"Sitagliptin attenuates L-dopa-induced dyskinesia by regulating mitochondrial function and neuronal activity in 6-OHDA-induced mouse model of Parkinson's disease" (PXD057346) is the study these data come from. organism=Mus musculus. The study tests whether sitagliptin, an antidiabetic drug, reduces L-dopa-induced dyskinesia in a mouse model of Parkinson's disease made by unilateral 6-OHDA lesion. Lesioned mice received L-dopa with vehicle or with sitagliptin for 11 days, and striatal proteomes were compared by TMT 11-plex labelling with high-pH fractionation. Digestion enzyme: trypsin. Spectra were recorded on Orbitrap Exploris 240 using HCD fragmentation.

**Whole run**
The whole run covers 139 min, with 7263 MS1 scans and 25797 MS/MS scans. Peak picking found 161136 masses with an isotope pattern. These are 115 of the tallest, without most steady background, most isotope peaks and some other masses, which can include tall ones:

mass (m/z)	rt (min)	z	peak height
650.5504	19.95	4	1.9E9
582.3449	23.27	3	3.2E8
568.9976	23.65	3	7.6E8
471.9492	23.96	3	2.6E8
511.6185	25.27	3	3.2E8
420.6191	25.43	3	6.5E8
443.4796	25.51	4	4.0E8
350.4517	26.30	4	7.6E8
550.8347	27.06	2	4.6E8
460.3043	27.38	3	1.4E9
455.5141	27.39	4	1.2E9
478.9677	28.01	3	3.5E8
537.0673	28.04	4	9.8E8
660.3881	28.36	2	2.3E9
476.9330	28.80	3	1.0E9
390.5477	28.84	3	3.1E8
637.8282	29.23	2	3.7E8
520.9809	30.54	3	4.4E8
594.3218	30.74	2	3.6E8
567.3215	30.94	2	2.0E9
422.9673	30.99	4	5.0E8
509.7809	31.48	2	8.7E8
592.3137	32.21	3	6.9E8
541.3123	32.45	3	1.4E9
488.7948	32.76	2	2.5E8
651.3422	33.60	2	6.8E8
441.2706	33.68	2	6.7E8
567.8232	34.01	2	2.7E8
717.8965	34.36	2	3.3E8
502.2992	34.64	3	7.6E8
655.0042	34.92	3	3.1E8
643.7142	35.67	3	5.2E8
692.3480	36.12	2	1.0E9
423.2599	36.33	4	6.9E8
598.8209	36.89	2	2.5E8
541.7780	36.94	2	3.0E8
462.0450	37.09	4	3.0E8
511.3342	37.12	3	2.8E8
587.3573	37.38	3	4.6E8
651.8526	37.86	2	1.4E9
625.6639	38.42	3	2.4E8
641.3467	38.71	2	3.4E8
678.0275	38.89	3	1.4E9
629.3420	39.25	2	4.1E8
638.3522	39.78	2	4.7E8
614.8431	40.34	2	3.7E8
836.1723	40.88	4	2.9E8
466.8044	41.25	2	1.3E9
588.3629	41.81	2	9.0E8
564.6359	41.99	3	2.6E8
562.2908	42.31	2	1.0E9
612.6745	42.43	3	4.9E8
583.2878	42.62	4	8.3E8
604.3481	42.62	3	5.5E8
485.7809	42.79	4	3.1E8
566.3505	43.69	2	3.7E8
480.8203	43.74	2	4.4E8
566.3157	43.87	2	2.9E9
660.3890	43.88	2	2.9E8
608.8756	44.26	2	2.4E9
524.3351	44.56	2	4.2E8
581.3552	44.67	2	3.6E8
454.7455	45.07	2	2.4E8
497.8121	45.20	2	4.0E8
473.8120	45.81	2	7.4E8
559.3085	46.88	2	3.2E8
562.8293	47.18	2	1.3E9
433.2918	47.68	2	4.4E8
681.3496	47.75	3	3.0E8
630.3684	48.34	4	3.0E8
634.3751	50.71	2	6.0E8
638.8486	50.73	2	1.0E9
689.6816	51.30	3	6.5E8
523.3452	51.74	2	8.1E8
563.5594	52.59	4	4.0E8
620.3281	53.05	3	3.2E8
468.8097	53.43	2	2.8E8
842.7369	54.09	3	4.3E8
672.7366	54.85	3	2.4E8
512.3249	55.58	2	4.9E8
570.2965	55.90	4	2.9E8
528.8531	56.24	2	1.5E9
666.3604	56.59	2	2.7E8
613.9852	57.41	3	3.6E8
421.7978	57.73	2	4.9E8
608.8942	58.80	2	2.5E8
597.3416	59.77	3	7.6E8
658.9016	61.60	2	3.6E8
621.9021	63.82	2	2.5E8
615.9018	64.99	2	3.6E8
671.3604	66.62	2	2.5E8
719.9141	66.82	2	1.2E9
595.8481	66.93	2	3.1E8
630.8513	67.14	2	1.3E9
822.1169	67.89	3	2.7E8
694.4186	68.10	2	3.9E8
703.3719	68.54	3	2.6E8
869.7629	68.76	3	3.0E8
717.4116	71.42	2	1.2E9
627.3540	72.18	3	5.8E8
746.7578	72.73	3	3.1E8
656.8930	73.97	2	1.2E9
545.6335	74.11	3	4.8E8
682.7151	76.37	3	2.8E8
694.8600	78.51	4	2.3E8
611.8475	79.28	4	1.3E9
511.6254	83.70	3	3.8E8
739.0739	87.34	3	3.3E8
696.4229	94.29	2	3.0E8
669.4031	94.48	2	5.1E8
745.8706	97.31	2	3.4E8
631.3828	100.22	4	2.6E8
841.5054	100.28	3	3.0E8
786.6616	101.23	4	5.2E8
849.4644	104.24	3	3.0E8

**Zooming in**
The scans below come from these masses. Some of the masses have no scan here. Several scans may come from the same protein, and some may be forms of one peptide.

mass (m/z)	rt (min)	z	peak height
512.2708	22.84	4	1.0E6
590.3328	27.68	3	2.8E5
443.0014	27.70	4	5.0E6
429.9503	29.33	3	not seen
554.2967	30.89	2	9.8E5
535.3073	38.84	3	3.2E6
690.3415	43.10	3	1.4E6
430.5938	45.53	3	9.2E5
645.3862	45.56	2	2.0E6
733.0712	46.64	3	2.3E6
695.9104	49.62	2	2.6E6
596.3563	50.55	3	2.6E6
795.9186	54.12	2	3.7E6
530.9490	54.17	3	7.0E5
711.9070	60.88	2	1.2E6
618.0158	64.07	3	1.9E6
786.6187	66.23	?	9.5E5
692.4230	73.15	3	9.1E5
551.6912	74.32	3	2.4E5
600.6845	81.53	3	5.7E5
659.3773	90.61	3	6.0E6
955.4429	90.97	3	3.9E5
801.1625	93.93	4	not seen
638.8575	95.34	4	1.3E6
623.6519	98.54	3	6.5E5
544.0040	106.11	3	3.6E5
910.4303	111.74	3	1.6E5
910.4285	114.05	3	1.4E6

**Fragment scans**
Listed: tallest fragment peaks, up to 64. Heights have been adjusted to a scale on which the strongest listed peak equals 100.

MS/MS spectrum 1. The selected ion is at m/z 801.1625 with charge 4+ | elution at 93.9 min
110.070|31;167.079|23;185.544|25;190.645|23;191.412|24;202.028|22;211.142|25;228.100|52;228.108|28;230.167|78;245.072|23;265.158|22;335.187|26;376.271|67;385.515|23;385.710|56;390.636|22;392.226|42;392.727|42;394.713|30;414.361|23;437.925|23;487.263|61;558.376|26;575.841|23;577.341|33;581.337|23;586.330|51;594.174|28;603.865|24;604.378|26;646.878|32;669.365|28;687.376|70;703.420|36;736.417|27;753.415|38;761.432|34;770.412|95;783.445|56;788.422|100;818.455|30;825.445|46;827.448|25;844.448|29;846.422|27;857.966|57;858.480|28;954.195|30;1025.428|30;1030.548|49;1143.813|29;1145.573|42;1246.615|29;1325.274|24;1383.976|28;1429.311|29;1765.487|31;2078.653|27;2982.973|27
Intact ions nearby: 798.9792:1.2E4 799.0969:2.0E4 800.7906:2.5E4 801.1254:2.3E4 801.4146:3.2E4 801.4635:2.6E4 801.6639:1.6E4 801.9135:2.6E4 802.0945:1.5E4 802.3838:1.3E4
Assignment: [TMT6plex]-EQVTTLEDTLEEDIK[TMT6plex]TM[Oxidation]EM[Oxidation]VK[TMT6plex] (prob. 90%)
Source protein: Nesprin-1 (Syne1, Q6ZWR6)
Assigned peaks: {"230.167": "whole tag", "376.271": "y1", "487.263": "b2", "558.376": "y3-CH4SO", "586.330": "b3", "669.365": "b4-H2O", "687.376": "b4", "770.412": "b5-H2O", "788.422": "b5", "1030.548": "b7", "1145.573": "b8", "1246.615": "b9"}

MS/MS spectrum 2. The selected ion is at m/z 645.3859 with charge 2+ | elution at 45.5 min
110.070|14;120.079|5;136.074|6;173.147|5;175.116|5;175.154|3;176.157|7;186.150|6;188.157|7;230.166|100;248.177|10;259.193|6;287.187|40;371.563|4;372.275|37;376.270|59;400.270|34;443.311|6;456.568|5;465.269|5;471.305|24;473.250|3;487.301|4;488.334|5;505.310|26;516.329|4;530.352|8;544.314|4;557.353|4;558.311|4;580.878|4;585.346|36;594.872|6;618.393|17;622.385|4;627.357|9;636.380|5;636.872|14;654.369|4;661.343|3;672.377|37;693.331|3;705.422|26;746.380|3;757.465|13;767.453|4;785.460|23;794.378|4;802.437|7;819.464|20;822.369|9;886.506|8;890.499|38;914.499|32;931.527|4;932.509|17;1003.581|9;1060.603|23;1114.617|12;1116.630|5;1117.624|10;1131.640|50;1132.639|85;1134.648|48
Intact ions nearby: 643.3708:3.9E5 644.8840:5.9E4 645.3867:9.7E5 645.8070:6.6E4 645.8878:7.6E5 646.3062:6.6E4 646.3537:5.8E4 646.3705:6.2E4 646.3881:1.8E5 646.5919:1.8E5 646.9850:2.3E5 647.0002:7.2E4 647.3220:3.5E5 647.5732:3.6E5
Assignment: [TMT6plex]-GIANSLEK[TMT6plex] (prob. 99%)
Source protein: Nesprin-1 (Syne1, Q6ZWR6)
Assigned peaks: {"230.166": "whole tag", "259.193": "a1", "287.187": "b1", "372.275": "a2", "376.270": "y1", "400.270": "b2", "443.311": "a3", "471.305": "b3", "487.301": "y2-H2O", "505.310": "y2", "557.353": "a4", "585.346": "b4", "618.393": "y3", "636.380": "prec-H2O^2", "636.872": "prec-NH3^2", "654.369": "b5-H2O", "672.377": "b5", "705.422": "y4", "757.465": "a6", "767.453": "b6-H2O", "785.460": "b6", "802.437": "y5-NH3", "819.464": "y5", "886.506": "a7", "890.499": "y6", "914.499": "b7", "1003.581": "y7"}

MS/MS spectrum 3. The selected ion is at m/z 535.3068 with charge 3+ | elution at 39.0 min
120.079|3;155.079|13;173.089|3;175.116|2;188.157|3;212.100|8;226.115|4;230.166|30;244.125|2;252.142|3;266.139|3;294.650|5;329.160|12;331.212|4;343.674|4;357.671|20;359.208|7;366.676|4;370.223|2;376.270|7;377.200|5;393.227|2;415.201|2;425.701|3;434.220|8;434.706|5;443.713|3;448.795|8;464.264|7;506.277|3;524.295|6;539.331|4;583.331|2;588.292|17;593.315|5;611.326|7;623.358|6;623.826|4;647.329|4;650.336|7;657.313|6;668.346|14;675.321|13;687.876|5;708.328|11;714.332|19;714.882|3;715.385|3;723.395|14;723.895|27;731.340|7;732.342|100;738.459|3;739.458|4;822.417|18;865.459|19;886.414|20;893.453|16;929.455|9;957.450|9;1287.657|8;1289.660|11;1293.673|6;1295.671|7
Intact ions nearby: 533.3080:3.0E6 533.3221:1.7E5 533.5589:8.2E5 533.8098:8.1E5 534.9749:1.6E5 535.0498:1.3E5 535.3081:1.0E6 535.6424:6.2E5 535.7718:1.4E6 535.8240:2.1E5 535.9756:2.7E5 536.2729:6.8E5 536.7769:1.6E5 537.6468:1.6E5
Assignment: [TMT6plex]-EFSDK[TMT6plex]YK[TMT6plex] (prob. 90%)
Source protein: Nesprin-1 (Syne1, Q6ZWR6)
Assigned peaks: {"120.079": "immonium F", "230.166": "whole tag", "331.212": "a1", "359.208": "b1", "376.270": "y1", "448.795": "y3^2", "506.277": "b2", "524.295": "b5-H2O^2", "539.331": "y2", "623.358": "y6^2", "708.328": "b4"}

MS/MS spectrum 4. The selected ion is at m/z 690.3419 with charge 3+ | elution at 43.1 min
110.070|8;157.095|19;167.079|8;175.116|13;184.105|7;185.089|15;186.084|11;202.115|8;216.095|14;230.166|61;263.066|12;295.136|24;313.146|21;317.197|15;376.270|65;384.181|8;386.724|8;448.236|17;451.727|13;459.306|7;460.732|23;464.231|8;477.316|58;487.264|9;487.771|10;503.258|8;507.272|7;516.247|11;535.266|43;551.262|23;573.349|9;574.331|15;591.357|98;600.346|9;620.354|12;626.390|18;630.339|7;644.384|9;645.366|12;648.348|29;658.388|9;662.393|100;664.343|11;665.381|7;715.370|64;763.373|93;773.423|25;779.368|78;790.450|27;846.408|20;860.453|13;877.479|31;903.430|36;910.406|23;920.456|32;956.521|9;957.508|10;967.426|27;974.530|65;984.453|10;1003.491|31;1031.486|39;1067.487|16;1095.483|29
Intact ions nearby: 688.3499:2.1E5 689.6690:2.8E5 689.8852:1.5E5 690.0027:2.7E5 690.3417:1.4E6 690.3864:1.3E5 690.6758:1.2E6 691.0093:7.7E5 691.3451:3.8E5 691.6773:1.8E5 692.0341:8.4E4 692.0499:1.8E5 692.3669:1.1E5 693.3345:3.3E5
Assignment: [TMT6plex]-SMSLDM[Oxidation]GQPSQANTK[TMT6plex] (prob. 98%)
Source protein: Neurofibromin (Nf1, Q04690)
Assigned peaks: {"157.095": "int(PS-CO)", "167.079": "int(PS-H2O)", "185.089": "int(PS)", "186.084": "int(GQ)", "216.095": "int(SQ)", "230.166": "whole tag", "263.066": "int(DM[Oxidation])", "295.136": "int(QPS-H2O)", "313.146": "int(QPS)", "317.197": "b1", "376.270": "y1", "384.181": "int(PSQA)", "386.724": "y5-H2O^2", "448.236": "b2", "459.306": "y2-H2O", "477.316": "y2", "487.771": "y7^2", "507.272": "a3", "535.266": "b3", "573.349": "y3-H2O", "574.331": "y3-NH3", "591.357": "y3", "620.354": "a4", "630.339": "b4-H2O", "644.384": "y4-H2O", "645.366": "y4-NH3", "648.348": "b4", "662.393": "y4", "763.373": "b5", "773.423": "y5-NH3", "790.450": "y5", "846.408": "b6-CH4SO", "860.453": "y6-NH3", "877.479": "y6", "903.430": "b7-CH4SO", "910.406": "b6", "956.521": "y7-H2O", "957.508": "y7-NH3", "967.426": "b7", "974.530": "y7", "1031.486": "b8-CH4SO", "1067.487": "a8", "1095.483": "b8"}

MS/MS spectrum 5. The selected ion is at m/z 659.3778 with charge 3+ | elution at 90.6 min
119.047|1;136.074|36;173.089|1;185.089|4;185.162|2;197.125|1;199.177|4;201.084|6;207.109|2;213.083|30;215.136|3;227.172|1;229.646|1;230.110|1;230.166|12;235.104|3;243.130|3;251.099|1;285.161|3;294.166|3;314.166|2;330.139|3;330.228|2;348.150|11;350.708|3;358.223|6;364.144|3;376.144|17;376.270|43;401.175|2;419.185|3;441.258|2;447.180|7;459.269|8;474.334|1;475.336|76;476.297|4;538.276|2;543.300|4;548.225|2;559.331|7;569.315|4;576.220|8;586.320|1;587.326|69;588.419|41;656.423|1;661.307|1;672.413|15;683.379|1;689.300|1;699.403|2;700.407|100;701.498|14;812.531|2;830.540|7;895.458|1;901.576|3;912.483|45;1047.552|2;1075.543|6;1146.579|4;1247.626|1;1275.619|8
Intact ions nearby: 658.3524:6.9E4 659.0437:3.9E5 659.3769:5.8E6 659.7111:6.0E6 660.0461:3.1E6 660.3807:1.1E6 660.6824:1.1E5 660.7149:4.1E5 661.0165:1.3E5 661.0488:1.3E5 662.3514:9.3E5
Assignment: [TMT6plex]-QTQIPDYAELIVK[TMT6plex] (prob. 99%)
Source protein: Neurofibromin (Nf1, Q04690)
Assigned peaks: {"136.074": "immonium Y", "173.089": "int(AE-CO)", "185.089": "int(PD-CO)", "199.177": "int(LI-CO)", "201.084": "int(AE)", "207.109": "int(YA-CO)", "213.083": "int(PD)", "215.136": "int(EL-CO)", "227.172": "int(LI)", "230.110": "int(TQ)", "230.166": "whole tag", "235.104": "int(YA)", "243.130": "int(EL)", "314.166": "int(AEL)", "330.228": "a1", "358.223": "b1", "364.144": "int(YAE)", "376.144": "int(PDY)", "376.270": "y1", "441.258": "b2-H2O", "447.180": "int(PDYA)", "459.269": "b2", "475.336": "y2", "559.331": "a3", "569.315": "b3-H2O", "576.220": "int(PDYAE)", "587.326": "b3", "588.419": "y3", "672.413": "a4", "683.379": "b4-NH3", "689.300": "int(PDYAEL)", "700.407": "b4", "701.498": "y4", "812.531": "y5-H2O", "830.540": "y5", "895.458": "b6-NH3", "901.576": "y6", "912.483": "b6", "1047.552": "a7", "1075.543": "b7", "1146.579": "b8", "1247.626": "a9", "1275.619": "b9"}

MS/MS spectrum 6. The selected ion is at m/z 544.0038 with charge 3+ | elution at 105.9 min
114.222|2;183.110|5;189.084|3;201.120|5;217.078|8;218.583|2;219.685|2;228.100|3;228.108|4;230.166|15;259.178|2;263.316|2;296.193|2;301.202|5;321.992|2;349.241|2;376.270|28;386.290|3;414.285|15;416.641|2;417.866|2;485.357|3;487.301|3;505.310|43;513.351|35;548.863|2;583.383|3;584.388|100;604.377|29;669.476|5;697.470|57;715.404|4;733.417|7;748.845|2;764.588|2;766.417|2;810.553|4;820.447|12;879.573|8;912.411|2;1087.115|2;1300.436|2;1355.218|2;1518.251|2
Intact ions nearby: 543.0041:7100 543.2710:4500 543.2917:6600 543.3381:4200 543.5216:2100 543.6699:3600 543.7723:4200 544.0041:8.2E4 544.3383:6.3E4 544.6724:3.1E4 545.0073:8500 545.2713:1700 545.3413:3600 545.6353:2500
Assignment: [TMT6plex]-ALVALLSEVEK[TMT6plex] (prob. 99%)
Source protein: Nesprin-1 (Syne1, Q6ZWR6)
Assigned peaks: {"183.110": "int(LS-H2O)", "189.084": "int(SE-CO)", "201.120": "int(LS)", "217.078": "int(SE)", "230.166": "whole tag", "301.202": "b1", "376.270": "y1", "386.290": "a2", "414.285": "b2", "485.357": "a3", "487.301": "y2-H2O", "505.310": "y2", "513.351": "b3", "584.388": "b4", "604.377": "y3", "669.476": "a5", "697.470": "b5", "715.404": "y4-H2O", "733.417": "y4", "810.553": "b6", "820.447": "y5", "879.573": "b7-H2O"}

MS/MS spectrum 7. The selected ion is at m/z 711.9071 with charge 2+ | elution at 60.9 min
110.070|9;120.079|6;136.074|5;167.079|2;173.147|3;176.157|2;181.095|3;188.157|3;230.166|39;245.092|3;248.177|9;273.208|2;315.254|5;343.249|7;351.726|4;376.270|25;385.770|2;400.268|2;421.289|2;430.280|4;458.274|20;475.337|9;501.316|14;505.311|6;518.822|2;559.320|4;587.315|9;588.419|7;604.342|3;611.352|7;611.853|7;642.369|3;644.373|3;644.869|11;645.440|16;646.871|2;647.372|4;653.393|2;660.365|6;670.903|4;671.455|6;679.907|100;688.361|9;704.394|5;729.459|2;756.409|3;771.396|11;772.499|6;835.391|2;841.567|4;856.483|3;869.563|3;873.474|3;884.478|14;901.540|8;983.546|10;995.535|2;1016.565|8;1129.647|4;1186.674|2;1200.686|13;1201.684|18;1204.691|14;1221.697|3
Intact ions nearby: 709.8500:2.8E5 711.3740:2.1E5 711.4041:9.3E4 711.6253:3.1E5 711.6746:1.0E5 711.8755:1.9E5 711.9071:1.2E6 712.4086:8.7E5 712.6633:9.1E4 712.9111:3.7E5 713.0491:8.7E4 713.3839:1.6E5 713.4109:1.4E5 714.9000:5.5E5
Assignment: [TMT6plex]-LDETM[Oxidation]LVK[TMT6plex] (prob. 99%)
Source protein: Neurofibromin (Nf1, Q04690)
Assigned peaks: {"230.166": "whole tag", "315.254": "a1", "343.249": "b1", "376.270": "y1", "430.280": "a2", "458.274": "b2", "475.337": "y2", "559.320": "a3", "587.315": "b3", "588.419": "y3", "660.365": "a4", "671.455": "y4-CH4SO", "679.907": "prec-CH4SO^2", "688.361": "b4", "771.396": "b5-CH4SO", "772.499": "y5-CH4SO", "835.391": "b5", "884.478": "b6-CH4SO", "901.540": "y6-CH4SO", "983.546": "b7-CH4SO", "1016.565": "y7-CH4SO"}

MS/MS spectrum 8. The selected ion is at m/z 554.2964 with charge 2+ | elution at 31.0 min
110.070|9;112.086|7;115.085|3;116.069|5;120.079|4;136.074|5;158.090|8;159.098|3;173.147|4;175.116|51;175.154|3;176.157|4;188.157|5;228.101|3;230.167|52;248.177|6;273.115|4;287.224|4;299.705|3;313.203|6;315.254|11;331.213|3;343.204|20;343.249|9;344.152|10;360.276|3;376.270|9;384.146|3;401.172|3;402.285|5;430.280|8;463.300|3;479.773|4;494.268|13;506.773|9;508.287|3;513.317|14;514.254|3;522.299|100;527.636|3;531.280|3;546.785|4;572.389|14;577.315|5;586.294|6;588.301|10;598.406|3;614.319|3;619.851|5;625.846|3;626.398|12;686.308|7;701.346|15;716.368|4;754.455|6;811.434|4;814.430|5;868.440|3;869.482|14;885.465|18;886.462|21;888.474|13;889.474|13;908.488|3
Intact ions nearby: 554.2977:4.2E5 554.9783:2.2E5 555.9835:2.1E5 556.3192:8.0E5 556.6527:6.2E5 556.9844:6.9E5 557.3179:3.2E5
Assignment: [TMT6plex]-LSM[Oxidation]LQDR (prob. 75%) or [TMT6plex]-ISM[Oxidation]IQDR (prob. 25%)
I/L variants: identical fragment masses.
Source protein: Nesprin-1 (Syne1, Q6ZWR6) (or a close relative)
Assigned peaks, taking the likeliest candidate: {"112.086": "immonium R-NH3", "158.090": "y1-NH3", "175.116": "y1", "230.167": "whole tag", "273.115": "y2-NH3", "315.254": "a1", "343.249": "b1", "401.172": "y3-NH3", "402.285": "a2", "430.280": "b2", "513.317": "b3-CH4SO", "514.254": "y4-NH3", "522.299": "prec-CH4SO^2", "531.280": "y4", "577.315": "b3", "614.319": "y5-CH4SO", "626.398": "b4-CH4SO", "701.346": "y6-CH4SO", "754.455": "b5-CH4SO", "869.482": "b6-CH4SO"}

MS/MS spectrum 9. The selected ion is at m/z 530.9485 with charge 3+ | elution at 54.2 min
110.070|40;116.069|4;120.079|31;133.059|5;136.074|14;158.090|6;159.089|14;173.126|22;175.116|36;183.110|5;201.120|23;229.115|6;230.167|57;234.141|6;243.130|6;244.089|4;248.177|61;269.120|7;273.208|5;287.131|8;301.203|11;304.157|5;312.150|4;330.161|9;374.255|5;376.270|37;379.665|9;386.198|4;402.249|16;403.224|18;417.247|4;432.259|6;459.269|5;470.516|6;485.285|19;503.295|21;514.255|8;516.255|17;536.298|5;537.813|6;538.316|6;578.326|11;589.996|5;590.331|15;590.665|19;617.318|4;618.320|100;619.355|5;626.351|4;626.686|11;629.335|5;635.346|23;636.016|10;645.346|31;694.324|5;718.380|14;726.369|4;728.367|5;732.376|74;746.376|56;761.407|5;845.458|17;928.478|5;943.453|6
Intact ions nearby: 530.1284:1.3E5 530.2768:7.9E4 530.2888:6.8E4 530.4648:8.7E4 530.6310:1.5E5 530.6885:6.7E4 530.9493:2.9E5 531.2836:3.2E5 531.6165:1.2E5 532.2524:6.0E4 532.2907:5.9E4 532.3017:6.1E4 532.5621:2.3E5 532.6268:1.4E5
Assignment: [TMT6plex]-ATTDQLSLEVER (prob. 99%)
Source protein: Nesprin-1 (Syne1, Q6ZWR6)
Assigned peaks: {"158.090": "y1-NH3", "173.126": "int(LS-CO)", "175.116": "y1", "183.110": "int(LS-H2O)", "201.120": "int(LS)", "229.115": "int(EV)", "230.167": "whole tag", "243.130": "int(LE)", "244.089": "int(DQ)", "273.208": "a1", "287.131": "y2-NH3", "301.203": "b1", "304.157": "y2", "312.150": "int(SLE-H2O)", "330.161": "int(SLE)", "374.255": "a2", "386.198": "y3-NH3", "402.249": "b2", "403.224": "y3", "485.285": "b3-H2O", "503.295": "b3", "514.255": "y4-H2O", "618.320": "b4", "645.346": "y5", "718.380": "a5", "728.367": "b5-H2O", "732.376": "y6", "746.376": "b5", "845.458": "y7", "928.478": "b7-H2O"}

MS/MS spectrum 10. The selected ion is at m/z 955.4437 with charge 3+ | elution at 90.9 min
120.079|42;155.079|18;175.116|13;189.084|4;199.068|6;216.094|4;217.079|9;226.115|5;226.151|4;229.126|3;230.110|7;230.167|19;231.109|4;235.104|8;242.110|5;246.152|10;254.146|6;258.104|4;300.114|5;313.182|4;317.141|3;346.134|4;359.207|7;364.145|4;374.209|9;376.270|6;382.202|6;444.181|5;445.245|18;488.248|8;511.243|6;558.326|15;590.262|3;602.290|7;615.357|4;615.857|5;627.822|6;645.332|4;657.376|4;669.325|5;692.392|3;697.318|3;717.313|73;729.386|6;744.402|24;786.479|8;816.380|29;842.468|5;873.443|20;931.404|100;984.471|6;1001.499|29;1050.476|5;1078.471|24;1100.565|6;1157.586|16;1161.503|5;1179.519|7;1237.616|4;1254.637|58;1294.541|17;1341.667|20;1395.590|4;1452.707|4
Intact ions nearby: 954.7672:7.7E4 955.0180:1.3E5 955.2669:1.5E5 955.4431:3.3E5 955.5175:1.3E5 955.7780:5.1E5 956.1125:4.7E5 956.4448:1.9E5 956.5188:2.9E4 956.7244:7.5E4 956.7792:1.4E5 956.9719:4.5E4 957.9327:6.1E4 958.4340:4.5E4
Assignment: [TMT6plex]-EENDVDFTDTQSPGVQEWLAQAR (prob. 99%)
Source protein: Nesprin-1 (Syne1, Q6ZWR6)
Assigned peaks: {"120.079": "immonium F", "155.079": "int(PG)", "175.116": "y1", "189.084": "int(TD-CO)", "199.068": "int(TD-H2O)", "216.094": "int(QS)", "217.079": "int(TD)", "229.126": "y2-NH3", "230.110": "int(TQ)", "230.167": "whole tag", "242.110": "int(SPG)", "246.152": "y2", "254.146": "int(PGV)", "258.104": "int(QE)", "313.182": "int(LAQ)", "317.141": "int(TQS)", "346.134": "int(DFT-H2O)", "359.207": "b1", "364.145": "int(DFT)", "374.209": "y3", "382.202": "int(PGVQ)", "444.181": "int(QEW)", "445.245": "y4", "488.248": "b2", "511.243": "int(PGVQE)", "558.326": "y5", "602.290": "b3", "627.822": "y11^2", "697.318": "int(PGVQEW)", "717.313": "b4", "744.402": "y6", "816.380": "b5", "873.443": "y7", "931.404": "b6", "984.471": "y8-NH3", "1001.499": "y8", "1050.476": "a7", "1078.471": "b7", "1100.565": "y9", "1157.586": "y10", "1161.503": "b8-H2O", "1179.519": "b8", "1237.616": "y11-NH3", "1254.637": "y11", "1294.541": "b9", "1341.667": "y12", "1395.590": "b10", "1452.707": "y13-NH3"}

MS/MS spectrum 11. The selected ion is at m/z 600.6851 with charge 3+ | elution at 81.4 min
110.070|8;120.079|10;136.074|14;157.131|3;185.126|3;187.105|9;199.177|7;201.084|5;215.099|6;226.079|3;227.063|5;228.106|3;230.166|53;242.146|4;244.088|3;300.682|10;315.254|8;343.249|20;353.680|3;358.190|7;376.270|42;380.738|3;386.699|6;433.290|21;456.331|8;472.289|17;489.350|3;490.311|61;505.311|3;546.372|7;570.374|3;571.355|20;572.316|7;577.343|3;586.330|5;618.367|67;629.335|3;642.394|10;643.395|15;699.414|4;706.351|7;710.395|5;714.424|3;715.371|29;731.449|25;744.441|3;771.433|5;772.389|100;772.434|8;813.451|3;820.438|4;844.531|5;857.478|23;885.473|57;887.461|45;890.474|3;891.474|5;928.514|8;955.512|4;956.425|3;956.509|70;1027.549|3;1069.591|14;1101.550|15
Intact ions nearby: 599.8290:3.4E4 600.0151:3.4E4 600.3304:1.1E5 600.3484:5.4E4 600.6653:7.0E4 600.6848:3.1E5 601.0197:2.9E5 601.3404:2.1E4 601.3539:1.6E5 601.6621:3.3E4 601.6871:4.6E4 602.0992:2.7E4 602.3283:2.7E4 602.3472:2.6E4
Assignment: [TMT6plex]-IEQN[Deamidated]GLALIQNK[TMT6plex] (prob. 95%)
Source protein: Nesprin-1 (Syne1, Q6ZWR6)
Assigned peaks: {"157.131": "int(LA-CO)", "185.126": "int(LA)", "230.166": "whole tag", "242.146": "int(IQ)", "244.088": "int(QN[Deamidated])", "315.254": "a1", "343.249": "b1", "376.270": "y1", "472.289": "b2", "490.311": "y2", "618.367": "y3", "714.424": "y4-NH3", "715.371": "b4", "731.449": "y4", "772.389": "b5", "844.531": "y5", "857.478": "a6", "885.473": "b6", "928.514": "a7", "956.509": "b7", "1069.591": "b8"}

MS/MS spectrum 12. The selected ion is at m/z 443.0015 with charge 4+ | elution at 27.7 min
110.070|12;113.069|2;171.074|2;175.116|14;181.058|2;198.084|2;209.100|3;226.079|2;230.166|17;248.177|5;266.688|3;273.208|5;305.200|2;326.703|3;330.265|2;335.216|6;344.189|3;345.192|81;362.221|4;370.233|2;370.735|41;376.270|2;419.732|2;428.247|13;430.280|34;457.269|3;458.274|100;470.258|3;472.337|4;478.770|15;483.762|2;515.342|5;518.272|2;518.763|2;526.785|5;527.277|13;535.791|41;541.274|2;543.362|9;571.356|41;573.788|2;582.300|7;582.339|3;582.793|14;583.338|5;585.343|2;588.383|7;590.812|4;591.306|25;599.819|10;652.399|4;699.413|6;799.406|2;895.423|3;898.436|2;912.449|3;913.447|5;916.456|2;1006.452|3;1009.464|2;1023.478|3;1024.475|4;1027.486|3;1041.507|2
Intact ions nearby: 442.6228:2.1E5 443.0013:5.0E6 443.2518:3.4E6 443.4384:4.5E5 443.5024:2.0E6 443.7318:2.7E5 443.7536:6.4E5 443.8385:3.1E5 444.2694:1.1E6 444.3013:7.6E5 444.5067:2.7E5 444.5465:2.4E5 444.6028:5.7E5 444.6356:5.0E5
Assignment: [TMT6plex]-DLLQNTDAHK[TMT6plex]R (prob. 99%)
Source protein: Nesprin-1 (Syne1, Q6ZWR6)
Assigned peaks: {"110.070": "immonium H", "175.116": "y1", "209.100": "int(AH)", "230.166": "whole tag", "266.688": "y2^2", "326.703": "y3-NH3^2", "335.216": "y3^2", "345.192": "b1", "362.221": "y4-NH3^2", "370.735": "y4^2", "419.732": "y5-NH3^2", "428.247": "y5^2", "430.280": "a2", "458.274": "b2", "470.258": "y6-NH3^2", "478.770": "y6^2", "515.342": "y2-NH3", "526.785": "y7-H2O^2", "527.277": "y7-NH3^2", "535.791": "y7^2", "543.362": "a3", "571.356": "b3", "590.812": "y8-H2O^2", "591.306": "y8-NH3^2", "599.819": "y8^2", "652.399": "y3-NH3", "699.413": "b4"}

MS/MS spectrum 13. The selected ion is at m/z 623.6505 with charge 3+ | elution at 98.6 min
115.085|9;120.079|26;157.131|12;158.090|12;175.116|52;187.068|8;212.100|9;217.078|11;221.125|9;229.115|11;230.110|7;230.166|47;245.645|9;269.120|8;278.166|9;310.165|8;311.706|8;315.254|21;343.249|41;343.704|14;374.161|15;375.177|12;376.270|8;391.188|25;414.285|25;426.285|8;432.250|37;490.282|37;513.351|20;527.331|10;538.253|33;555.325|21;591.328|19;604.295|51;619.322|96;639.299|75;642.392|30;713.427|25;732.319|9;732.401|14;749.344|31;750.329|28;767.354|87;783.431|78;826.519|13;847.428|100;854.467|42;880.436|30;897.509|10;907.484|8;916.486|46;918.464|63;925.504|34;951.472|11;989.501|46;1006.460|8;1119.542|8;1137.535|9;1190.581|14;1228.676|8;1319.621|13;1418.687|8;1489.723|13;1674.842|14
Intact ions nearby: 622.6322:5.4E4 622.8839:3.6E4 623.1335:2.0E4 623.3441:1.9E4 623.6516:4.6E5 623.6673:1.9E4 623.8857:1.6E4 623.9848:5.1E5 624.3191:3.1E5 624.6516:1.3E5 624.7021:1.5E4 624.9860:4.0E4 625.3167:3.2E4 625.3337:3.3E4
Assignment: [TMT6plex]-LM[Oxidation]ELDAAIQTFSER (prob. 99%)
Source protein: Nesprin-1 (Syne1, Q6ZWR6)
Assigned peaks: {"120.079": "immonium F", "158.090": "y1-NH3", "175.116": "y1", "187.068": "int(DA)", "212.100": "int(QT-H2O)", "217.078": "int(SE)", "229.115": "int(LD)", "230.110": "int(QT)", "230.166": "whole tag", "315.254": "a1", "343.249": "b1", "374.161": "y3-NH3", "375.177": "y6-H2O^2", "391.188": "y3", "426.285": "b2-CH4SO", "490.282": "b2", "538.253": "y4", "555.325": "b3-CH4SO", "591.328": "a3", "619.322": "b3", "639.299": "y5", "732.401": "b4", "749.344": "y6-H2O", "750.329": "y6-NH3", "767.354": "y6", "783.431": "b5-CH4SO", "847.428": "b5", "854.467": "b6-CH4SO", "880.436": "y7", "918.464": "b6", "925.504": "b7-CH4SO", "951.472": "y8", "989.501": "b7", "1137.535": "y10"}

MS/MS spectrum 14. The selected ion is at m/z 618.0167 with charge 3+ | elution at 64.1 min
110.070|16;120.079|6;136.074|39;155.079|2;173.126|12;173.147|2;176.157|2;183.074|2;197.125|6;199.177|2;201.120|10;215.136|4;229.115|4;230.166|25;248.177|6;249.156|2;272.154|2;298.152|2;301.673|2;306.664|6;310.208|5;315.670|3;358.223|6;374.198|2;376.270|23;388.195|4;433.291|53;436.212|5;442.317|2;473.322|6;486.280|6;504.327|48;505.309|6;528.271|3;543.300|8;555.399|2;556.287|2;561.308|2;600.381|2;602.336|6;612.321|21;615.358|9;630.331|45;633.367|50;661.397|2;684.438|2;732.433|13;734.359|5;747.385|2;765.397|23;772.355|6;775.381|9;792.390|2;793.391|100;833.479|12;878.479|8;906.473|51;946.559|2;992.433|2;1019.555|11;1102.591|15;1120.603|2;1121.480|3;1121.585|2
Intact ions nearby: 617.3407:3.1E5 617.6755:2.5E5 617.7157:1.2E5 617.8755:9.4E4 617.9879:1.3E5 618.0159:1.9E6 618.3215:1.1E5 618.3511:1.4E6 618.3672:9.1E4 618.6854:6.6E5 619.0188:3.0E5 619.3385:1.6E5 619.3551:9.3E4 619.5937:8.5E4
Assignment: [TMT6plex]-QQGSYILTVEAGK[TMT6plex] (prob. 99%)
Source protein: Nesprin-1 (Syne1, Q6ZWR6)
Assigned peaks: {"136.074": "immonium Y", "173.126": "int(TV-CO)", "197.125": "int(LT-H2O)", "201.120": "int(TV)", "215.136": "int(LT)", "229.115": "int(VE)", "230.166": "whole tag", "358.223": "b1", "376.270": "y1", "433.291": "y2", "486.280": "b2", "504.327": "y3", "543.300": "b3", "602.336": "a4", "612.321": "b4-H2O", "615.358": "y4-H2O", "630.331": "b4", "633.367": "y4", "732.433": "y5", "765.397": "a5", "775.381": "b5-H2O", "793.391": "b5", "833.479": "y6", "878.479": "a6", "906.473": "b6", "946.559": "y7", "1019.555": "b7", "1102.591": "b8-H2O", "1120.603": "b8"}

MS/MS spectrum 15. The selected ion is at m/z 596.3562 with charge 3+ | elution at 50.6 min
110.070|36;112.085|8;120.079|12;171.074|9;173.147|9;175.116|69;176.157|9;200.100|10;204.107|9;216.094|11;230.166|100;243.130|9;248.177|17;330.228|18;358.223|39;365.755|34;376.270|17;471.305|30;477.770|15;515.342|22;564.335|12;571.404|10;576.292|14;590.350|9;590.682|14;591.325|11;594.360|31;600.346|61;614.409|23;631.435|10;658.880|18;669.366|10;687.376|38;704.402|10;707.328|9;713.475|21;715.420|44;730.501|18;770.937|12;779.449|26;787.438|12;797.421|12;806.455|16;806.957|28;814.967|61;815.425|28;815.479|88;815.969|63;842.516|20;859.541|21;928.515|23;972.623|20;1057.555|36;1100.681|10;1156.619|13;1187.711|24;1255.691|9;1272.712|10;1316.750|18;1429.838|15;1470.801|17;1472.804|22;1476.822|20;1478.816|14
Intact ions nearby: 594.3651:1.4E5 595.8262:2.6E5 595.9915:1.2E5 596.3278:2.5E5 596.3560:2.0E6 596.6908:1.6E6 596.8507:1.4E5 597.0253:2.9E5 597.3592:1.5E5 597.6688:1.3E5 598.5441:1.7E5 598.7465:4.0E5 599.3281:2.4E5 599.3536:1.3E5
Assignment: [TMT6plex]-QLESQLEVVK[TMT6plex]R (prob. 99%)
Source protein: Nesprin-1 (Syne1, Q6ZWR6)
Assigned peaks: {"112.085": "immonium R-NH3", "175.116": "y1", "216.094": "int(SQ)", "230.166": "whole tag", "243.130": "int(LE)", "330.228": "a1", "358.223": "b1", "365.755": "y4^2", "471.305": "b2", "515.342": "y2-NH3", "590.350": "prec-H2O^3", "590.682": "prec-NH3^3", "594.360": "y8^2", "600.346": "b3", "614.409": "y3-NH3", "631.435": "y3", "658.880": "y9^2", "669.366": "b4-H2O", "687.376": "b4", "713.475": "y4-NH3", "715.420": "y10^2", "730.501": "y4", "787.438": "a5", "797.421": "b5-H2O", "815.425": "b5", "842.516": "y5-NH3", "859.541": "y5", "928.515": "b6", "972.623": "y6", "1057.555": "b7", "1100.681": "y7", "1156.619": "b8", "1187.711": "y8", "1255.691": "b9", "1316.750": "y9", "1429.838": "y10"}

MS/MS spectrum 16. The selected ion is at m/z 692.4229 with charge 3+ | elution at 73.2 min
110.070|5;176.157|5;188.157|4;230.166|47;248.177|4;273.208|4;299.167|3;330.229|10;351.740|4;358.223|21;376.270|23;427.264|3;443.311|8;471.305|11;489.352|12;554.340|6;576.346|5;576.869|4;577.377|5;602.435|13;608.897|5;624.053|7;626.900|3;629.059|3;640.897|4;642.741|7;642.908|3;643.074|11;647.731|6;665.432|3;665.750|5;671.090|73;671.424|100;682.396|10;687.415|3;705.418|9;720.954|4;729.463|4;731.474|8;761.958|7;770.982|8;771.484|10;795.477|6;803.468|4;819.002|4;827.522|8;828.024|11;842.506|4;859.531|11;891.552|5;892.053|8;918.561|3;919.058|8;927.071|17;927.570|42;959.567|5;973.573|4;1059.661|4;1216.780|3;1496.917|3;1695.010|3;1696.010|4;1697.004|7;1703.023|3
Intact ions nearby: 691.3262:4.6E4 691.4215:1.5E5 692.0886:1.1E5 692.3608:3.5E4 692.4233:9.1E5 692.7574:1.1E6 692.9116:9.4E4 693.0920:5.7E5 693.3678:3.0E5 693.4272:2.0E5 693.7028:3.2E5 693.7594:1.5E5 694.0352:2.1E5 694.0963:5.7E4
Assignment: [TMT6plex]-QLM[Oxidation]QIK[TMT6plex]QELLK[TMT6plex] (prob. 99%)
Source protein: Nesprin-1 (Syne1, Q6ZWR6)
Assigned peaks: {"230.166": "whole tag", "330.229": "a1", "358.223": "b1", "376.270": "y1", "443.311": "a2", "471.305": "b2", "489.352": "y2", "554.340": "b3-CH4SO", "602.435": "y3", "608.897": "y6^2", "665.432": "y7^2", "671.090": "prec-CH4SO^3", "671.424": "prec-CH4SO^3 13C", "682.396": "b4-CH4SO", "720.954": "y8-NH3^2", "729.463": "y8^2", "731.474": "y4", "795.477": "b5-CH4SO", "842.506": "y5-NH3", "859.531": "y5", "1216.780": "y6"}

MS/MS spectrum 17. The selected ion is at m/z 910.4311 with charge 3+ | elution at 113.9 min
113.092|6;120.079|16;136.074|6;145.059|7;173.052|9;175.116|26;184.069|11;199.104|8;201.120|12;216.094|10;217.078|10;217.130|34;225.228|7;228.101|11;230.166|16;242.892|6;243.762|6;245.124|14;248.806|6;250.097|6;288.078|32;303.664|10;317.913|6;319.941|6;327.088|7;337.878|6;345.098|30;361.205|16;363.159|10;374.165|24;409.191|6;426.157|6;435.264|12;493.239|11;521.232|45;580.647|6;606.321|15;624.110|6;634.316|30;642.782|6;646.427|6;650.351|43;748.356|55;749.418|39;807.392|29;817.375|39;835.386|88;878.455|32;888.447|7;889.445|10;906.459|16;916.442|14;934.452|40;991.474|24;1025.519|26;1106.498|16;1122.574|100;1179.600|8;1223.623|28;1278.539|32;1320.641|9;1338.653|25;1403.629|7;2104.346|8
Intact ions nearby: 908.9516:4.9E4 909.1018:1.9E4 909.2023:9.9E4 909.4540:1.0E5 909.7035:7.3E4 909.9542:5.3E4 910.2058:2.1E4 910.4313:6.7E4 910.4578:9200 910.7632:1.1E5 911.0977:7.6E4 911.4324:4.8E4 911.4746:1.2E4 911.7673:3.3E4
Assignment: [TMT6plex]-MC[Carbamidomethyl]INSVGN[Deamidated]GDIDTPFEVSQFLR (prob. 90%)
Source protein: Translin-associated protein X (Tsnax, Q9QZE7)
Assigned peaks: {"120.079": "immonium F", "145.059": "int(GN[Deamidated]-CO)", "173.052": "int(GN[Deamidated])", "175.116": "y1", "199.104": "int(TP)", "216.094": "int(SQ)", "217.078": "int(DT)", "217.130": "int(PF-CO)", "230.166": "whole tag", "245.124": "int(PF)", "288.078": "int(N[Deamidated]GD)", "345.098": "int(GN[Deamidated]GD)", "361.205": "b1", "363.159": "int(SQF)", "374.165": "int(PFE)", "435.264": "y3", "493.239": "a2", "521.232": "b2", "606.321": "a3", "634.316": "b3", "650.351": "y5", "748.356": "b4", "749.418": "y6", "807.392": "a5", "817.375": "b5-H2O", "835.386": "b5", "878.455": "y7", "906.459": "a6", "916.442": "b6-H2O", "934.452": "b6", "991.474": "b7", "1025.519": "y8", "1106.498": "b8", "1122.574": "y9", "1223.623": "y10", "1278.539": "b10", "1320.641": "y11-H2O", "1338.653": "y11"}

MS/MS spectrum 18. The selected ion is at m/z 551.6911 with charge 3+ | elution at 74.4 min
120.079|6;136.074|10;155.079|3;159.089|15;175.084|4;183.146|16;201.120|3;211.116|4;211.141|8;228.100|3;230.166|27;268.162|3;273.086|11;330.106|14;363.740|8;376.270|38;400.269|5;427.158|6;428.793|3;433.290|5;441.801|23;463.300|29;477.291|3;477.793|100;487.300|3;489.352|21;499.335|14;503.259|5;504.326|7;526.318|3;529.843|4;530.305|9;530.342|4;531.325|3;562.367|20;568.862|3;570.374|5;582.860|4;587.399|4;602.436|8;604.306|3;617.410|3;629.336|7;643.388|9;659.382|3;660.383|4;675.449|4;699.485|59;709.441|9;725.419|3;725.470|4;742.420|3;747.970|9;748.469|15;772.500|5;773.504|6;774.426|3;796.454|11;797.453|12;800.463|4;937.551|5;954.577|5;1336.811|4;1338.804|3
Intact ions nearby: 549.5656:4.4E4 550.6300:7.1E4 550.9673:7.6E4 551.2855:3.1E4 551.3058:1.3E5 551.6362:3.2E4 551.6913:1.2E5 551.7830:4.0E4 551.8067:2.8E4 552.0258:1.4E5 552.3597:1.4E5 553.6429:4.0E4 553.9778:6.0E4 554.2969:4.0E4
Assignment: [TMT6plex]-GLVARLDPLIK[TMT6plex] (prob. 99%)
Source protein: Nesprin-1 (Syne1, Q6ZWR6)
Assigned peaks: {"183.146": "int(PL-CO)", "211.141": "int(PL)", "230.166": "whole tag", "363.740": "b5^2", "376.270": "y1", "400.269": "b2", "477.793": "b7^2", "489.352": "y2", "499.335": "b3", "526.318": "b8^2", "568.862": "y8-H2O^2", "570.374": "b4", "582.860": "b9^2", "602.436": "y3", "699.485": "y4", "709.441": "b5-NH3", "937.551": "b7-NH3", "954.577": "b7"}

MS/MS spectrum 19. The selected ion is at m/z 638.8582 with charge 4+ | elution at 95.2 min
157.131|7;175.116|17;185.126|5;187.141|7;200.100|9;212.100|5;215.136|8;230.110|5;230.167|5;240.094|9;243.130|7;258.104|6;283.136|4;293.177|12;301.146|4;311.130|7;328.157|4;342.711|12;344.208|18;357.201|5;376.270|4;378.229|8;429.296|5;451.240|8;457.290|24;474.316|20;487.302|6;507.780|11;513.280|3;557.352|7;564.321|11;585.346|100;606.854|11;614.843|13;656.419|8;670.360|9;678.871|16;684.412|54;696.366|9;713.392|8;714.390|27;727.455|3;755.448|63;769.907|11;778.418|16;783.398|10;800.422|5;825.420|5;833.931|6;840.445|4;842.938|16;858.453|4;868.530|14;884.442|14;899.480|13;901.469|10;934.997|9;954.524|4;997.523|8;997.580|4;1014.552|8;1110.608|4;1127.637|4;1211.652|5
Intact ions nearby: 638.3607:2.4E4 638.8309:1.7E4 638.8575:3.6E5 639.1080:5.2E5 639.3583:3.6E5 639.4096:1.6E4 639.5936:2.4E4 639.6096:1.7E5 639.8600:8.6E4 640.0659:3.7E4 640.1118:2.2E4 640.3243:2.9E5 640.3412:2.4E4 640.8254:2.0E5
Assignment: [TMT6plex]-NLQVALEQAQTILTSPEVGRR (prob. 99%)
Source protein: Nesprin-1 (Syne1, Q6ZWR6)
Assigned peaks: {"157.131": "int(AL-CO)", "175.116": "y1", "185.126": "int(AL)", "187.141": "int(TI-CO)", "200.100": "int(QA)", "212.100": "int(QT-H2O)", "215.136": "int(TI)", "230.110": "int(QT)", "230.167": "whole tag", "240.094": "int(EQ-H2O)", "243.130": "int(LE)", "258.104": "int(EQ)", "283.136": "int(AQT-H2O)", "301.146": "int(AQT)", "328.157": "int(QAQ)", "344.208": "b1", "357.201": "y6^2", "429.296": "a2", "451.240": "y8^2", "457.290": "b2", "487.302": "y4", "507.780": "y9^2", "557.352": "a3", "564.321": "y10^2", "585.346": "b3", "614.843": "y11^2", "656.419": "a4", "670.360": "y12-NH3^2", "678.871": "y12^2", "684.412": "b4", "696.366": "y6-NH3", "713.392": "y6", "714.390": "y13^2", "727.455": "a5", "755.448": "b5", "769.907": "y14-NH3^2", "778.418": "y14^2", "783.398": "y7-NH3", "800.422": "y7", "833.931": "y15-H2O^2", "842.938": "y15^2", "868.530": "b6", "884.442": "y8-NH3", "899.480": "y16^2", "901.469": "y8", "934.997": "y17^2", "997.523": "y9-NH3", "997.580": "b7", "1014.552": "y9", "1110.608": "y10-NH3", "1127.637": "y10", "1211.652": "y11-NH3"}

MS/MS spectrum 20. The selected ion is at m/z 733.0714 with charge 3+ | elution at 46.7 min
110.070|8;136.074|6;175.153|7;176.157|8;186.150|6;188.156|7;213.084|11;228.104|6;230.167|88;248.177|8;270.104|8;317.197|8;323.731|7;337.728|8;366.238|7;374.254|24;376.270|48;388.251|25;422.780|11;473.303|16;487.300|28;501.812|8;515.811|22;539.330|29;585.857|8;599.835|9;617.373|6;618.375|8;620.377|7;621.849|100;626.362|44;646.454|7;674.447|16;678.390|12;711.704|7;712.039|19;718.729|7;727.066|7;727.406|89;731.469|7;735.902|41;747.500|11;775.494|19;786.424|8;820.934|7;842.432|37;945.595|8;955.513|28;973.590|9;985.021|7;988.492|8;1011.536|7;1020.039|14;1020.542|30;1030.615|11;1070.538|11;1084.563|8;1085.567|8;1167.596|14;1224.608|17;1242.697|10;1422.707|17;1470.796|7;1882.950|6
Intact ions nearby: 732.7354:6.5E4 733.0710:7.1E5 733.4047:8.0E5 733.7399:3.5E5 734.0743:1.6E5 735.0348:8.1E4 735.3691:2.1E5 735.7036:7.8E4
Assignment: [TMT6plex]-SK[TMT6plex]TPTGPDLDTSYK[TMT6plex] (prob. 99%)
Source protein: Nesprin-1 (Syne1, Q6ZWR6)
Assigned peaks: {"136.074": "immonium Y", "213.084": "int(PD)", "230.167": "whole tag", "270.104": "int(GPD)", "317.197": "b1", "337.728": "b2^2", "376.270": "y1", "388.251": "b3^2", "487.300": "b5^2", "515.811": "b6^2", "539.330": "y2", "621.849": "b8^2", "626.362": "y3", "646.454": "a2", "674.447": "b2", "678.390": "b9^2", "727.066": "prec-H2O^3", "727.406": "y4", "735.902": "b10^2", "747.500": "a3", "775.494": "b3", "786.424": "b11^2", "820.934": "b12-H2O^2", "842.432": "y5", "945.595": "a5", "955.513": "y6", "973.590": "b5", "1030.615": "b6", "1070.538": "y7", "1167.596": "y8", "1224.608": "y9", "1242.697": "b8", "1422.707": "y11", "1470.796": "b10"}

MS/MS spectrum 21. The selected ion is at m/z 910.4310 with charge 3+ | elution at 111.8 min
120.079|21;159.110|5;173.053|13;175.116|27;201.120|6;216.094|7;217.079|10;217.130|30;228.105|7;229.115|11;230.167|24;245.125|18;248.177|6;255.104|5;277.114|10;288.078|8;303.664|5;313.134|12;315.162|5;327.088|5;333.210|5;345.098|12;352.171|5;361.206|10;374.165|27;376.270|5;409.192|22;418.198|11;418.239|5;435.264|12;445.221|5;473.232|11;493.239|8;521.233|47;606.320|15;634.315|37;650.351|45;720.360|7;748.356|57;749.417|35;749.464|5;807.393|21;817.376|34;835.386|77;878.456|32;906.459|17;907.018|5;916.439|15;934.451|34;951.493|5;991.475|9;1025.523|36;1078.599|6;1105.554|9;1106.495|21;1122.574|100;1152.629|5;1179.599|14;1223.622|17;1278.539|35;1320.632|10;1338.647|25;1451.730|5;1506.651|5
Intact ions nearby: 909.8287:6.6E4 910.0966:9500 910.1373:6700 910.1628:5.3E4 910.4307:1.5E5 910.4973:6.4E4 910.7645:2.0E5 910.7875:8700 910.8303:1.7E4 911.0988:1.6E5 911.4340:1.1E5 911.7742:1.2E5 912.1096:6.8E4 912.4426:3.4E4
Same precursor as scan 17, but 2 min earlier. Shared peaks include scan 17's y3, y5, y6, y7, y8, y9, y10 and y11.
Assignment: [TMT6plex]-MC[Carbamidomethyl]INSVGN[Deamidated]GDIDTPFEVSQFLR (prob. 90%)
Source protein: Translin-associated protein X (Tsnax, Q9QZE7)
Assigned peaks: {"120.079": "immonium F", "173.053": "int(GN[Deamidated])", "175.116": "y1", "201.120": "int(DI-CO)", "216.094": "int(SQ)", "217.079": "int(DT)", "217.130": "int(PF-CO)", "229.115": "int(DI)", "230.167": "whole tag", "245.125": "int(PF)", "277.114": "int(FE)", "288.078": "int(N[Deamidated]GD)", "315.162": "int(INS)", "333.210": "a1", "345.098": "int(GN[Deamidated]GD)", "361.206": "b1", "374.165": "int(PFE)", "418.239": "y3-NH3", "435.264": "y3", "473.232": "int(PFEV)", "493.239": "a2", "521.233": "b2", "606.320": "a3", "634.315": "b3", "650.351": "y5", "720.360": "a4", "748.356": "b4", "749.417": "y6", "807.393": "a5", "817.376": "b5-H2O", "835.386": "b5", "878.456": "y7", "906.459": "a6", "916.439": "b6-H2O", "934.451": "b6", "991.475": "b7", "1025.523": "y8", "1105.554": "y9-NH3", "1106.495": "b8", "1122.574": "y9", "1223.622": "y10", "1278.539": "b10", "1320.632": "y11-H2O", "1338.647": "y11", "1451.730": "y12", "1506.651": "b12"}

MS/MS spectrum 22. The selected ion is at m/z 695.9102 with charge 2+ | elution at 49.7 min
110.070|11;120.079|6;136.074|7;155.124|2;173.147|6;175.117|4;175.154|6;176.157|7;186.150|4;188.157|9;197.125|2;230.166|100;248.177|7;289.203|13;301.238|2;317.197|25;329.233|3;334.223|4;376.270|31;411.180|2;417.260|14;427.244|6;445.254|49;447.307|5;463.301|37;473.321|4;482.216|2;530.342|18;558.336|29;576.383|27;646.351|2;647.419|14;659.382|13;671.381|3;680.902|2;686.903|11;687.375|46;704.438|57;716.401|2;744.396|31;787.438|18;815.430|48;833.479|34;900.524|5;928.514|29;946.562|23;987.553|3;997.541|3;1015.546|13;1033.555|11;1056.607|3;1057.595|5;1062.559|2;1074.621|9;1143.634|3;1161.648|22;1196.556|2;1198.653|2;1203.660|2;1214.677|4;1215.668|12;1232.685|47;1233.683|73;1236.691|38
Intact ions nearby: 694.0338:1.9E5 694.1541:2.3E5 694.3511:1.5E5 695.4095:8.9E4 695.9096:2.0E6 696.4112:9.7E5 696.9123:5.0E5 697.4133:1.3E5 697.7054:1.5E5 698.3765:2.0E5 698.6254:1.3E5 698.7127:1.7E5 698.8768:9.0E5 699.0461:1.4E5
Assignment: [TMT6plex]-SQLEGALSK[TMT6plex] (prob. 99%)
Source protein: Nesprin-1 (Syne1, Q6ZWR6)
Assigned peaks: {"230.166": "whole tag", "289.203": "a1", "317.197": "b1", "376.270": "y1", "417.260": "a2", "427.244": "b2-H2O", "445.254": "b2", "463.301": "y2", "530.342": "a3", "558.336": "b3", "576.383": "y3", "647.419": "y4", "659.382": "a4", "686.903": "prec-H2O^2", "687.375": "b4", "704.438": "y5", "716.401": "a5", "744.396": "b5", "787.438": "a6", "815.430": "b6", "833.479": "y6", "900.524": "a7", "928.514": "b7", "946.562": "y7", "987.553": "a8", "997.541": "b8-H2O", "1015.546": "b8", "1056.607": "y8-H2O", "1057.595": "y8-NH3", "1074.621": "y8"}

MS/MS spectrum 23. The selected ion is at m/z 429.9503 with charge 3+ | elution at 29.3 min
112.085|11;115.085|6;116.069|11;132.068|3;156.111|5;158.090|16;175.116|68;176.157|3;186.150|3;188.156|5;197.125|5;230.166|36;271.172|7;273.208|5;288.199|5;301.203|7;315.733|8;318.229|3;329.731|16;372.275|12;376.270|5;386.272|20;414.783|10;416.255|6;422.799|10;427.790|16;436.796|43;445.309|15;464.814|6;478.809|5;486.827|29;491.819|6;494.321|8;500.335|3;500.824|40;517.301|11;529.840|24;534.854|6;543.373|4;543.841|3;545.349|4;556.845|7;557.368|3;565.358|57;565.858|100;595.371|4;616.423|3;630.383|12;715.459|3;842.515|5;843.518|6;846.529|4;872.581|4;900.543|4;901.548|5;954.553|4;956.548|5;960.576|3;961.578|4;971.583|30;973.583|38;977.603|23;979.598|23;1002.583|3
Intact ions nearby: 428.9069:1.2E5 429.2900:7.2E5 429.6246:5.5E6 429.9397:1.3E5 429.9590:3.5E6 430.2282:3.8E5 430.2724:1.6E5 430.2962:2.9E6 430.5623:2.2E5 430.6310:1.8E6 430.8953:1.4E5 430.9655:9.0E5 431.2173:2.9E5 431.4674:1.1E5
Assignment: [TMT6plex]-AK[TMT6plex]LTQIR (prob. 85%) or [TMT6plex]-AK[TMT6plex]LTQLR (prob. 15%)
I/L variants: identical fragment masses.
Source protein: Nesprin-1 (Syne1, Q6ZWR6) (or a close relative)
Assigned peaks, taking the likeliest candidate: {"112.085": "immonium R-NH3", "158.090": "y1-NH3", "175.116": "y1", "230.166": "whole tag", "271.172": "y2-NH3", "273.208": "a1", "288.199": "y2", "301.203": "b1", "329.731": "b2^2", "386.272": "b3^2", "416.255": "y3", "427.790": "b4-H2O^2", "436.796": "b4^2", "491.819": "b5-H2O^2", "494.321": "y6^2", "500.824": "b5^2", "517.301": "y4", "557.368": "b6^2", "630.383": "y5", "872.581": "b4"}

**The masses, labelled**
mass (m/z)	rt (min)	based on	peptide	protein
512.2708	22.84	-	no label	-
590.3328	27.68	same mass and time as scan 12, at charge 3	[TMT6plex]-DLLQNTDAHK[TMT6plex]R	Syne1
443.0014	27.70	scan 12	[TMT6plex]-DLLQNTDAHK[TMT6plex]R	Syne1
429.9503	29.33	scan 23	[TMT6plex]-AK[TMT6plex]LTQIR	Syne1 (or a close relative)
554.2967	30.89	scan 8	[TMT6plex]-LSM[Oxidation]LQDR (I or L uncertain)	Syne1 (or a close relative)
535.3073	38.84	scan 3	[TMT6plex]-EFSDK[TMT6plex]YK[TMT6plex]	Syne1
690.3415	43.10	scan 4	[TMT6plex]-SMSLDM[Oxidation]GQPSQANTK[TMT6plex]	Nf1
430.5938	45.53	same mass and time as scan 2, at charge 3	[TMT6plex]-GIANSLEK[TMT6plex]	Syne1
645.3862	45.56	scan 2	[TMT6plex]-GIANSLEK[TMT6plex]	Syne1
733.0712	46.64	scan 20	[TMT6plex]-SK[TMT6plex]TPTGPDLDTSYK[TMT6plex]	Syne1
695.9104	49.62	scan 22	[TMT6plex]-SQLEGALSK[TMT6plex]	Syne1
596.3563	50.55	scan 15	[TMT6plex]-QLESQLEVVK[TMT6plex]R	Syne1
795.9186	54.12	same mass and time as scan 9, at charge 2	[TMT6plex]-ATTDQLSLEVER	Syne1
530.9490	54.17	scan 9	[TMT6plex]-ATTDQLSLEVER	Syne1
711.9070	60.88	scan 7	[TMT6plex]-LDETM[Oxidation]LVK[TMT6plex]	Nf1
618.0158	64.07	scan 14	[TMT6plex]-QQGSYILTVEAGK[TMT6plex]	Syne1
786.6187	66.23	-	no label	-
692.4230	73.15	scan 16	[TMT6plex]-QLM[Oxidation]QIK[TMT6plex]QELLK[TMT6plex]	Syne1
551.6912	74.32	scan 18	[TMT6plex]-GLVARLDPLIK[TMT6plex]	Syne1
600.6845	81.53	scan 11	[TMT6plex]-IEQN[Deamidated]GLALIQNK[TMT6plex]	Syne1
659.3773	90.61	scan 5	[TMT6plex]-QTQIPDYAELIVK[TMT6plex]	Nf1
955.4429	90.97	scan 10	[TMT6plex]-EENDVDFTDTQSPGVQEWLAQAR	Syne1
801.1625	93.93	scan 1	[TMT6plex]-EQVTTLEDTLEEDIK[TMT6plex]TM[Oxidation]EM[Oxidation]VK[TMT6plex]	Syne1
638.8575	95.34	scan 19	[TMT6plex]-NLQVALEQAQTILTSPEVGRR	Syne1
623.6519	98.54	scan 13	[TMT6plex]-LM[Oxidation]ELDAAIQTFSER	Syne1
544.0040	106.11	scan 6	[TMT6plex]-ALVALLSEVEK[TMT6plex]	Syne1
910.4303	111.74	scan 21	[TMT6plex]-MC[Carbamidomethyl]INSVGN[Deamidated]GDIDTPFEVSQFLR	Tsnax
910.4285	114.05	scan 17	[TMT6plex]-MC[Carbamidomethyl]INSVGN[Deamidated]GDIDTPFEVSQFLR	Tsnax

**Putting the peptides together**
- Scans 1, 2, 3, 6, 8, 9, 10, 11, 12, 13, 14, 15, 16, 18, 19, 20, 22 and 23: 18 peptides of Nesprin-1 (Syne1, Q6ZWR6). These scans cover residues 451-461, 1216-1226, 1423-1443, 1522-1528, 1948-1959, 3380-3388, 3818-3824, 4787-4797, 5052-5062, 5274-5280, 5474-5487, 5641-5661, 6207-6229, 7084-7095, 7620-7632, 7684-7691, 8361-8374 and 8596-8606 of its 8799 residues. 2 of the peptides could also come from a close relative.
- Scans 4, 5 and 7: 3 peptides of Neurofibromin (Nf1, Q04690). These scans cover residues 104-111, 2523-2537 and 2723-2735 of its 2841 residues.